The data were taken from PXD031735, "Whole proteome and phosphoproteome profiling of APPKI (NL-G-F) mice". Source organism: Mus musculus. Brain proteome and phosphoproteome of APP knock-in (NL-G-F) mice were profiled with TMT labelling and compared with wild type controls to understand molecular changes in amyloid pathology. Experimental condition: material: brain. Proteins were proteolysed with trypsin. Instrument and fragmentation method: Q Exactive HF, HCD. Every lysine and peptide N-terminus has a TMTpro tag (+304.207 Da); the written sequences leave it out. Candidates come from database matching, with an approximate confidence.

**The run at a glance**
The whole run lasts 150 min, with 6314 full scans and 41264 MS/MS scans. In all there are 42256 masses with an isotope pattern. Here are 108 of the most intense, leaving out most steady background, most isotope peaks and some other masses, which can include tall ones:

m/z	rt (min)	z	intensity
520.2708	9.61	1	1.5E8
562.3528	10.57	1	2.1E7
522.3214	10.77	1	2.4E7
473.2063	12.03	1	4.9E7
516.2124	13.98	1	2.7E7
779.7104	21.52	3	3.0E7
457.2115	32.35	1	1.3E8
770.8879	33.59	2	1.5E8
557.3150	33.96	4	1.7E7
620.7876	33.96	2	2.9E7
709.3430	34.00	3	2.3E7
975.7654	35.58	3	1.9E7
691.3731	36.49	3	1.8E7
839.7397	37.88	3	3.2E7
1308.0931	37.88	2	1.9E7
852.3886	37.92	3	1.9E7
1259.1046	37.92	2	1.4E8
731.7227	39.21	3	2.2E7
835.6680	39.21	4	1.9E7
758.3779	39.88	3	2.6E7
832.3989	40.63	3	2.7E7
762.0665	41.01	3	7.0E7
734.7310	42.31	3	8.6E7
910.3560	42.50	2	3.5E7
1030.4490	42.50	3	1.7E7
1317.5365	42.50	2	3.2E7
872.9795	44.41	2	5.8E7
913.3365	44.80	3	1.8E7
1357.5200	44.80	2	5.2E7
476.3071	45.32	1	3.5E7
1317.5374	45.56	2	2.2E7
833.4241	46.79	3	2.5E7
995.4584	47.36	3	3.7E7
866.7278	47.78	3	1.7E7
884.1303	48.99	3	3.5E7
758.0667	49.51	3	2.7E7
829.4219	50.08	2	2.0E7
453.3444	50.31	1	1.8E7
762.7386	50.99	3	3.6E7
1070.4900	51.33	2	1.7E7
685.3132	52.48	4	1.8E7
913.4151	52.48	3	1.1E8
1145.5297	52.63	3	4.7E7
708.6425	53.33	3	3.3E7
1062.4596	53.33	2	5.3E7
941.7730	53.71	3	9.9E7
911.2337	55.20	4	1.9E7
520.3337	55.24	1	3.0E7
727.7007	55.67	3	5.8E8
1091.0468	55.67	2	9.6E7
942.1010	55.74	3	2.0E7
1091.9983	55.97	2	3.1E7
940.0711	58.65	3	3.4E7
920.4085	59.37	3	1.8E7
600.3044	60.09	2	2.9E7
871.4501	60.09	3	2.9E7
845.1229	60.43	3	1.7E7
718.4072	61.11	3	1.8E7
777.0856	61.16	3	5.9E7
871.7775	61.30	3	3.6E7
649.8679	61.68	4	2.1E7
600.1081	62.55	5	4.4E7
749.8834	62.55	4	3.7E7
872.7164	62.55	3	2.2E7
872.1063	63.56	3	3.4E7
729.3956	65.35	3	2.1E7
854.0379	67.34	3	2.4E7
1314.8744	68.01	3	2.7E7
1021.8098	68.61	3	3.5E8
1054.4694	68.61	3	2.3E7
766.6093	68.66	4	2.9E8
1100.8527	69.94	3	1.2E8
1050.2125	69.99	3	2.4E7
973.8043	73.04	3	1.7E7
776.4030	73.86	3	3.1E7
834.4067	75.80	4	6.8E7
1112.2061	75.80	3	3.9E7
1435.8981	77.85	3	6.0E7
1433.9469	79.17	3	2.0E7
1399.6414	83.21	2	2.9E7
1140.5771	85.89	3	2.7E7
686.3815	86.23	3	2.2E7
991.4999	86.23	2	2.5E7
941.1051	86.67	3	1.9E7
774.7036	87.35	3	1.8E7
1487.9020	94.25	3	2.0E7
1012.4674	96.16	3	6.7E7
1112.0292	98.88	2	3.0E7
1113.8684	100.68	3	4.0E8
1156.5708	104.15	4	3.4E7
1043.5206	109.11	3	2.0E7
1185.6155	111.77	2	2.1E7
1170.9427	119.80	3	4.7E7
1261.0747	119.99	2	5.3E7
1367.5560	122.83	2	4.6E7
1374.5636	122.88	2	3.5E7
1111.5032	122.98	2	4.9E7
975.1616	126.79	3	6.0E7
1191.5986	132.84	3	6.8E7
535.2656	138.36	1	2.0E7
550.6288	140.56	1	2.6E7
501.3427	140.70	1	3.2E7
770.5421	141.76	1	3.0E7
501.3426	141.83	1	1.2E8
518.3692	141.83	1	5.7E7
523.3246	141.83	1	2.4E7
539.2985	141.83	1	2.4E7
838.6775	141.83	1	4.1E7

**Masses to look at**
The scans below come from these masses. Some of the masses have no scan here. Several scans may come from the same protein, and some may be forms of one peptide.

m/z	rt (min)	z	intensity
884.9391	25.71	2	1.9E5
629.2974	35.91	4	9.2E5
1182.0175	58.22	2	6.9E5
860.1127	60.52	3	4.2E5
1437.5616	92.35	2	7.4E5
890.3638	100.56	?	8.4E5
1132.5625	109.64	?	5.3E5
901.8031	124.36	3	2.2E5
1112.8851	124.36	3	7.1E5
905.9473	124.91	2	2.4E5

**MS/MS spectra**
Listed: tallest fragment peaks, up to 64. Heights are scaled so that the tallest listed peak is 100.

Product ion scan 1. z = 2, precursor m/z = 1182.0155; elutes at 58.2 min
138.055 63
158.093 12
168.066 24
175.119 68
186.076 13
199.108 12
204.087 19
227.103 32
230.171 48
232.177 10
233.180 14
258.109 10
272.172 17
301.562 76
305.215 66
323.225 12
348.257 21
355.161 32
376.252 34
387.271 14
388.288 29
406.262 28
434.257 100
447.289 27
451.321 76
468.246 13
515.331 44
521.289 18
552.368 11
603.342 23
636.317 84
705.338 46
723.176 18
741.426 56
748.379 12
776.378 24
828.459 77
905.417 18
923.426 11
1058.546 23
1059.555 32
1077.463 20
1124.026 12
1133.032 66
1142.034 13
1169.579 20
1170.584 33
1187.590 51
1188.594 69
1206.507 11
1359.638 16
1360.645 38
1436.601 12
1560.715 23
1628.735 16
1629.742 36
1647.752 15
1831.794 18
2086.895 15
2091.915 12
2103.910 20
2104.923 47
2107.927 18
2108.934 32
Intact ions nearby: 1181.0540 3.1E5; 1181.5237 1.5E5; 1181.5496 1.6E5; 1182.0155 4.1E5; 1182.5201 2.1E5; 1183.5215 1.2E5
Rank 1: ESDS(ph)AEGDETESPEQLVR at M+1 (0.99)
From: DENN domain-containing protein 1A (Dennd1a, Q8K382)
Ion assignments: {"y1": 175.119, "y3": 387.271, "y4": 515.331, "y6": 741.426, "y7": 828.459, "y9": 1058.546, "y10": 1187.590, "y12": 1359.638, "b1": 434.257, "b2": 521.289, "b3": 636.317, "y1-NH3": 158.093, "y10-H2O": 1169.579, "y15-H3PO4": 1628.735, "b4-H3PO4": 705.338, "b5-H3PO4": 776.378, "b6-H3PO4": 905.417, "b8-H3PO4": 1077.463, "b9-H3PO4": 1206.507, "b11-H3PO4": 1436.601, "a1": 406.262, "int(AEG)": 258.109, "int(PEQ)": 355.161, "int(PEQL)": 468.246, "tag ion": 305.215, "y9 M+1": 1059.555, "y10-H2O M+1": 1170.584, "y10 M+1": 1188.594, "y12 M+1": 1360.645, "y15-H3PO4 M+1": 1629.742}

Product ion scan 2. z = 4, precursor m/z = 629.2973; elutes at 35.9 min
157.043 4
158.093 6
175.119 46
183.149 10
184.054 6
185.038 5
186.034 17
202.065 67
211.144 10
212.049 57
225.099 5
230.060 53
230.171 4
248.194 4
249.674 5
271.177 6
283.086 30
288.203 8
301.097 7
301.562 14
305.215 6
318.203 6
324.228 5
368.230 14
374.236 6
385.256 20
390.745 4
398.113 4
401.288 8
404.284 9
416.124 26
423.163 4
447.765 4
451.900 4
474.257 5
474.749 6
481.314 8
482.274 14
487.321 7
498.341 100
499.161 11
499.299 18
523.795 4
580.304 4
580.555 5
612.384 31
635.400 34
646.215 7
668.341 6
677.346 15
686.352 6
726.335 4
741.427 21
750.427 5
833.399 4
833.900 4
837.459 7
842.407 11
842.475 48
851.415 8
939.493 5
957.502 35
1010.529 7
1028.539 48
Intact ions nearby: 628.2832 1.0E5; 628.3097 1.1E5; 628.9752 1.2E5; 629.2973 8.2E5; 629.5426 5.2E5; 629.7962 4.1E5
Rank 1: S(ph)LHRNSTSS(ph)DQSDHPLLR (0.25); alternatively S(ph)LHRNSTS(ph)SDQSDHPLLR (0.20); alternatively S(ph)LHRNS(ph)TSSDQSDHPLLR (0.15); alternatively S(ph)LHRNST(ph)SSDQSDHPLLR (0.15)
Too few site-determining ions to place the modification firmly.
From: Potassium channel subfamily T member 2 (Kcnt2, D3Z649), if the peptide is right
Ion assignments (first sequence): {"y1": 175.119, "y2": 288.203, "y3": 401.288, "y4": 498.341, "y4++": 249.674, "y5": 635.400, "y5++": 318.203, "y6": 750.427, "y7": 837.459, "y1-NH3": 158.093, "y2-NH3": 271.177, "y4-NH3": 481.314, "y8-H2O++": 474.257, "y8-NH3++": 474.749, "b2-H3PO4": 487.321, "b4-H3PO4++": 390.745, "b5-H3PO4++": 447.765, "b10-H3PO4++": 726.335, "int(PLL)": 324.228, "tag ion": 305.215}

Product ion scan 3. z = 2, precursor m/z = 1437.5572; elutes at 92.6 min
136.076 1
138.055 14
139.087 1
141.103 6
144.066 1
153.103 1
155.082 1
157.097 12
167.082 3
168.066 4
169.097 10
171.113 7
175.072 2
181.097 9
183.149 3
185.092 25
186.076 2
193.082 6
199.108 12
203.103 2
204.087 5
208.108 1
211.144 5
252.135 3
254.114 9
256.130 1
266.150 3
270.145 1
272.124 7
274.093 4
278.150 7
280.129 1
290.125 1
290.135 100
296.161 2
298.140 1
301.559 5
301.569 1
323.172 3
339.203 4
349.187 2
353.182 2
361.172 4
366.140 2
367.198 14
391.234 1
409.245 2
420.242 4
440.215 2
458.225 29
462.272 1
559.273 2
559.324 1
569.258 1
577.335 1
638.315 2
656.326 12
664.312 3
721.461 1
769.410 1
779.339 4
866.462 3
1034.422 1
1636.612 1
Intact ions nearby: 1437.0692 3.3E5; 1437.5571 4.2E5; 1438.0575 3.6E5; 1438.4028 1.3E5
Rank 1: DEDDGS(ph)ESEEEYS(ph)APLPTPAPSS at M+1 (0.40); alternatively DEDDGSES(ph)EEEYS(ph)APLPTPAPSS at M+1 (0.35); alternatively DEDDGSESEEEY(ph)S(ph)APLPTPAPSS at M+1 (0.10); alternatively DEDDGS(ph)ES(ph)EEEYSAPLPTPAPSS at M+1 (0.05)
Too few site-determining ions to place the modification firmly.
From: Peptidyl-glycine alpha-amidating monooxygenase (Pam, P97467)
Ion assignments (first sequence): {"y2": 193.082, "y3": 290.135, "y4": 361.172, "y5": 458.225, "y6": 559.273, "y7": 656.326, "y8": 769.410, "y9": 866.462, "b1": 420.242, "b3": 664.312, "b4": 779.339, "y2-H2O": 175.072, "y3-H2O": 272.124, "y5-H2O": 440.215, "y7-H2O": 638.315, "b7-H3PO4": 1034.422, "int(AP-CO)": 141.103, "int(PS-CO)": 157.097, "int(PS-H2O)": 167.082, "int(AP)": 169.097, "int(PT-CO)": 171.113, "int(PT-H2O)": 181.097, "int(PL-CO)": 183.149, "int(PS)": 185.092, "int(PT)": 199.108, "int(PL)": 211.144, "int(TPA-H2O)": 252.135, "int(APS)": 256.130, "int(PAP)": 266.150, "int(TPA)": 270.145, "int(PTP-H2O)": 278.150, "int(PTP)": 296.161, "int(PAPS)": 353.182, "int(PTPA)": 367.198, "int(PLPT)": 409.245, "int(PLPTPA)": 577.335, "imm Y": 136.076}

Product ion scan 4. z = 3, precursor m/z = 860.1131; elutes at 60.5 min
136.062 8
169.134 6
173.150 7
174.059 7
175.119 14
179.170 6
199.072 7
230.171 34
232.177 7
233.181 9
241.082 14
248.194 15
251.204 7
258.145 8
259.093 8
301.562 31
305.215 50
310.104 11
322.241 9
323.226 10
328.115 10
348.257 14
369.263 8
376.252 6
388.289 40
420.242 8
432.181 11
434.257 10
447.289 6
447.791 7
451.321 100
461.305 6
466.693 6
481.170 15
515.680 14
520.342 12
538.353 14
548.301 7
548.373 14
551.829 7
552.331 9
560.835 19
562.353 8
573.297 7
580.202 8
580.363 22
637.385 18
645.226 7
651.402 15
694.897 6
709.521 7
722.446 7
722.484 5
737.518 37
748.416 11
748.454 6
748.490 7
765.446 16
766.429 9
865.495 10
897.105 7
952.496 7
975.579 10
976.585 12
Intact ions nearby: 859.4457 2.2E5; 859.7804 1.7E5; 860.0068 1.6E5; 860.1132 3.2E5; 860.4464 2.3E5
Rank 1: KSS(ph)TGS(ph)PTSPINAEK at M+2 (0.25); alternatively KSS(ph)TGSPTS(ph)PINAEK at M+2 (0.10); alternatively KSSTGS(ph)PTS(ph)PINAEK at M+2 (0.10); alternatively KS(ph)STGS(ph)PTSPINAEK at M+2 (0.05)
Too few site-determining ions to place the modification firmly.
From: Myosin light chain kinase, smooth muscle (Mylk, Q6PDN3), if the peptide is right
Ion assignments (first sequence): {"y1": 451.321, "y2": 580.363, "y3": 651.402, "y4": 765.446, "y6": 975.579, "b1": 737.518, "b1++": 369.263, "y2-H2O": 562.353, "y4-NH3": 748.416, "b3-H3PO4++": 447.289, "a1": 709.521, "tag ion": 305.215, "b3-H3PO4++ M+1": 447.791, "y6 M+1": 976.585}

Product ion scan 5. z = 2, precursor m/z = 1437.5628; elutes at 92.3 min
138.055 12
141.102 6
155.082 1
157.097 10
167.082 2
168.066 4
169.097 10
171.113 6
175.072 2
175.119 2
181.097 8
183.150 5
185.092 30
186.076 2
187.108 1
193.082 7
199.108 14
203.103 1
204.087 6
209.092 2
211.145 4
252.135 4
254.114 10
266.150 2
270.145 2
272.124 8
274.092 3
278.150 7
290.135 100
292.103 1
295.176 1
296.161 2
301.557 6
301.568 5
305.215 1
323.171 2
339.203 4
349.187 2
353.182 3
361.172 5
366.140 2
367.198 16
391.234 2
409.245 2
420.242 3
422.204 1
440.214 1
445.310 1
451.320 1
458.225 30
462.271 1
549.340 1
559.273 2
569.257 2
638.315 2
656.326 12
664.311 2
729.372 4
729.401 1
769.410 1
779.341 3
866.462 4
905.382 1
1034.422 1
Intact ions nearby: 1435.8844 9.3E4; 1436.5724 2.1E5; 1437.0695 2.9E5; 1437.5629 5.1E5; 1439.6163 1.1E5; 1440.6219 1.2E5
Rank 1: DEDDGS(ph)ESEEEYS(ph)APLPTPAPSS at M+1 (0.55); alternatively DEDDGSES(ph)EEEYS(ph)APLPTPAPSS at M+1 (0.25); alternatively DEDDGS(ph)ES(ph)EEEYSAPLPTPAPSS at M+1 (0.10); alternatively DEDDGSESEEEY(ph)S(ph)APLPTPAPSS at M+1 (0.05)
Too few site-determining ions to place the modification firmly.
From: Peptidyl-glycine alpha-amidating monooxygenase (Pam, P97467)
Ion assignments (first sequence): {"y2": 193.082, "y3": 290.135, "y4": 361.172, "y5": 458.225, "y6": 559.273, "y7": 656.326, "y8": 769.410, "y9": 866.462, "b1": 420.242, "b3": 664.311, "b4": 779.341, "y2-H2O": 175.072, "y3-H2O": 272.124, "y5-H2O": 440.214, "y7-H2O": 638.315, "b6-H3PO4": 905.382, "b7-H3PO4": 1034.422, "int(AP-CO)": 141.102, "int(PS-CO)": 157.097, "int(PS-H2O)": 167.082, "int(AP)": 169.097, "int(PT-CO)": 171.113, "int(PT-H2O)": 181.097, "int(PL-CO)": 183.150, "int(PS)": 185.092, "int(PT)": 199.108, "int(PL)": 211.145, "int(TPA-H2O)": 252.135, "int(PAP)": 266.150, "int(TPA)": 270.145, "int(PTP-H2O)": 278.150, "int(PTP)": 296.161, "int(PAPS)": 353.182, "int(PTPA)": 367.198, "int(PLPT)": 409.245, "tag ion": 305.215}

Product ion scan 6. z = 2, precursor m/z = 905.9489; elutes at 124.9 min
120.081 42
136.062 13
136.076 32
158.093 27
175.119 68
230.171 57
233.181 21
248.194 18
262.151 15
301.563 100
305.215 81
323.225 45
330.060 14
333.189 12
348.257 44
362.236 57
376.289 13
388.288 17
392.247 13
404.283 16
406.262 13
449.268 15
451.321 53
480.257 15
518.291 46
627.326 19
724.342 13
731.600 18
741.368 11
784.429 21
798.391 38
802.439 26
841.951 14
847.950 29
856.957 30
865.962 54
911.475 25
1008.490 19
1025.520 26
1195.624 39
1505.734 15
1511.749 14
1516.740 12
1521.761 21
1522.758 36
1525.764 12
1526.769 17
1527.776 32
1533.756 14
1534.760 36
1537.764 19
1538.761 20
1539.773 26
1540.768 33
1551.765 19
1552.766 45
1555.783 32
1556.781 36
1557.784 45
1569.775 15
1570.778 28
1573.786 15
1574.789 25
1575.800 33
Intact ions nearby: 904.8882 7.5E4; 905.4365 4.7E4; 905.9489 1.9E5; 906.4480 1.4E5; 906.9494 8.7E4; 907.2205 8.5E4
Rank 1: GSS(ph)GLNLGNFFASR (0.99)
From: Peptidyl-glycine alpha-amidating monooxygenase (Pam, P97467)
Ion assignments: {"y1": 175.119, "y2": 262.151, "y3": 333.189, "y4": 480.257, "y5": 627.326, "y6": 741.368, "y7": 798.391, "y8": 911.475, "y9": 1025.520, "y11": 1195.624, "b1": 362.236, "b2": 449.268, "y1-NH3": 158.093, "y6-NH3": 724.342, "y9-NH3": 1008.490, "b3-H3PO4": 518.291, "b6-H3PO4": 802.439, "parent-H3PO4++": 856.957, "imm F": 120.081, "tag ion": 305.215}

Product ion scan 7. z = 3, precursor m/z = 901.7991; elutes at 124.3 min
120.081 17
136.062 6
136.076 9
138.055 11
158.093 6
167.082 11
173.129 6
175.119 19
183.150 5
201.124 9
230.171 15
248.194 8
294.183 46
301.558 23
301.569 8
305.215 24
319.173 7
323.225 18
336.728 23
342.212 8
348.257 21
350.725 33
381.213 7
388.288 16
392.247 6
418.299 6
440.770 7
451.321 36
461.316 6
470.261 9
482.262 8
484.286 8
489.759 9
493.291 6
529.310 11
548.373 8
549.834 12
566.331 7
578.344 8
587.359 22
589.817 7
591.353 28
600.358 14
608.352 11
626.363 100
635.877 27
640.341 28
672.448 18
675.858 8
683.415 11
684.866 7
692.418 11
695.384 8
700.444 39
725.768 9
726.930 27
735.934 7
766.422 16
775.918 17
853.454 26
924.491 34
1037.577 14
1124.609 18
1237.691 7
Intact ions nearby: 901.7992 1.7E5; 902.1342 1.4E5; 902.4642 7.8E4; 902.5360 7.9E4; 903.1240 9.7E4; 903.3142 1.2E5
Rank 1: RGS(ph)IPTSLTALSLASAS(ph)PPLSGR (0.99)
From: Liprin-alpha 4 (Ppfia4, B8QI36)
Ion assignments: {"y1": 175.119, "y3": 319.173, "y5": 529.310, "y6": 626.363, "b1": 461.316, "b10++": 684.866, "y1-NH3": 158.093, "y6-H2O": 608.352, "y7-H3PO4": 695.384, "y8-H3PO4": 766.422, "y9-H3PO4": 853.454, "y10-H3PO4": 924.491, "y11-H3PO4": 1037.577, "y12-H3PO4": 1124.609, "y13-H3PO4": 1237.691, "b3-H3PO4": 587.359, "b3-H3PO4++": 294.183, "b4-H3PO4": 700.444, "b4-H3PO4++": 350.725, "b6-H2O++": 489.759, "b7-H3PO4++": 493.291, "b8-H3PO4++": 549.834, "b8-H2O++": 589.817, "b9-H3PO4++": 600.358, "b9-H2O++": 640.341, "b10-H3PO4++": 635.877, "b10-H2O++": 675.858, "b11-H3PO4++": 692.418, "b12-H3PO4++": 735.934, "b12-H2O++": 775.918, "int(SL-CO)": 173.129, "int(SL)": 201.124, "tag ion": 305.215}

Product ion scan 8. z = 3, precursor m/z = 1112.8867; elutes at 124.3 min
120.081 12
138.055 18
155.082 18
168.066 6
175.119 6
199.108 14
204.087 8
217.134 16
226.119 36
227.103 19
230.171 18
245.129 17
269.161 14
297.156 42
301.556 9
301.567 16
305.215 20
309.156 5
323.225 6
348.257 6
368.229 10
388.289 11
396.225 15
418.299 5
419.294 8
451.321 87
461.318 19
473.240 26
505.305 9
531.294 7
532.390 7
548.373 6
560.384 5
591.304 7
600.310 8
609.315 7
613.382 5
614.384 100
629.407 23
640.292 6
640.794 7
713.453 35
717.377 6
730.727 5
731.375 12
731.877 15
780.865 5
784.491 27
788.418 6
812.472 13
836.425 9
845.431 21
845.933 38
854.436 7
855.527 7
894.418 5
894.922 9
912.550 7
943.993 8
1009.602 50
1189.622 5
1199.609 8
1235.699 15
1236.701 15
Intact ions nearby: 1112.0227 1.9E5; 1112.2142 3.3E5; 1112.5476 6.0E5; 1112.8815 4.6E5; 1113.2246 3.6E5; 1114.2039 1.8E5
Rank 1: RVSGGSGSS(ph)SS(ph)PFLDLTPEPGAAVYK at M+2 (0.10); alternatively RVS(ph)GGSGSSSS(ph)PFLDLTPEPGAAVYK at M+2 (0.10); alternatively RVSGGS(ph)GSSSS(ph)PFLDLTPEPGAAVYK at M+2 (0.10); alternatively RVSGGSGS(ph)SSS(ph)PFLDLTPEPGAAVYK at M+2 (0.10)
Too few site-determining ions to place the modification firmly.
From: PH and SEC7 domain-containing protein 1 (Psd, Q5DTT2), if the peptide is right
Ion assignments (first sequence): {"y1": 451.321, "y2": 614.384, "y3": 713.453, "y4": 784.491, "y5": 855.527, "y6": 912.550, "y7": 1009.602, "y7++": 505.305, "y9": 1235.699, "b1": 461.318, "b2": 560.384, "b3-H2O": 629.407, "b15-H3PO4++": 894.418, "a2": 532.390, "int(PG)": 155.082, "int(TP)": 199.108, "int(PF-CO)": 217.134, "int(PGA)": 226.119, "int(PE)": 227.103, "int(PF)": 245.129, "int(PGAA)": 297.156, "int(PGAAV)": 396.225, "int(PFLD)": 473.240, "imm F": 120.081, "tag ion": 305.215, "b15-H3PO4++ M+1": 894.922, "y9 M+1": 1236.701}

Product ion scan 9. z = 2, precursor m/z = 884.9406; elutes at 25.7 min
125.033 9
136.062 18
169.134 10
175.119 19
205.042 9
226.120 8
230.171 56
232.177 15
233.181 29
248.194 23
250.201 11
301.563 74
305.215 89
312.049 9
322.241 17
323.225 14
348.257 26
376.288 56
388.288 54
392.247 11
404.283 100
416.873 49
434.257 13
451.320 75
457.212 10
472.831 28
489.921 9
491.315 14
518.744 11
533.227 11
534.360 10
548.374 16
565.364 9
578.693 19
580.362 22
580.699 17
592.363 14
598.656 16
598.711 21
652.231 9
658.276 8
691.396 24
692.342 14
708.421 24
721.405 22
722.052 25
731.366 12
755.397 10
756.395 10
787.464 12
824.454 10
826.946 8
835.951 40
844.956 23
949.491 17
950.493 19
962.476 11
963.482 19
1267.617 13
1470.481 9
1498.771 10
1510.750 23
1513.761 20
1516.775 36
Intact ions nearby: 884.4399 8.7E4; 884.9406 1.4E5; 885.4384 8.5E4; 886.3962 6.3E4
Rank 1: VSTEGS(ph)DQEK at M+1 (0.99)
From: Peptidyl-glycine alpha-amidating monooxygenase (Pam, P97467)
Ion assignments: {"y1": 451.320, "y2": 580.362, "y3": 708.421, "b1": 404.283, "b2": 491.315, "b3": 592.363, "b4": 721.405, "y3-NH3": 691.396, "y6-H3PO4": 949.491, "b7-H3PO4": 962.476, "a1": 376.288, "tag ion": 305.215, "y6-H3PO4 M+1": 950.493, "b7-H3PO4 M+1": 963.482}

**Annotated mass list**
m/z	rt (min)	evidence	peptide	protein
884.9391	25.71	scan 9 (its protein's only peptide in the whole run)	VSTEGS(ph)DQEK at M+1	Pam (rests on one peptide)
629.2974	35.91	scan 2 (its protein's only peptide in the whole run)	S(ph)LHRNSTSS(ph)DQSDHPLLR (only a guess)	Kcnt2, if the peptide is right (rests on one peptide)
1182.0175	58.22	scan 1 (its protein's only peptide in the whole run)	ESDS(ph)AEGDETESPEQLVR at M+1	Dennd1a (rests on one peptide)
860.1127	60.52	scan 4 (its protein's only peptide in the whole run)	KSS(ph)TGS(ph)PTSPINAEK at M+2 (only a guess)	Mylk, if the peptide is right (rests on one peptide)
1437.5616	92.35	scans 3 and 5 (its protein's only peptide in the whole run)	DEDDGS(ph)ESEEEYS(ph)APLPTPAPSS at M+1 (site uncertain)	Pam (rests on one peptide)
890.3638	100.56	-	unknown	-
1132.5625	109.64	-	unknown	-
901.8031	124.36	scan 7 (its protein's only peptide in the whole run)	RGS(ph)IPTSLTALSLASAS(ph)PPLSGR	Ppfia4 (rests on one peptide)
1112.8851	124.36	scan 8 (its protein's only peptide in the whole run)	RVSGGSGSS(ph)SS(ph)PFLDLTPEPGAAVYK at M+2 (only a guess)	Psd, if the peptide is right (rests on one peptide)
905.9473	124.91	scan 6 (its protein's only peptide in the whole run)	GSS(ph)GLNLGNFFASR	Pam (rests on one peptide)

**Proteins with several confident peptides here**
- Scans 3, 5, 6 and 9: 3 peptides of Peptidyl-glycine alpha-amidating monooxygenase (Pam, P97467). These scans cover residues 923-936 and 947-979 of its 979 residues.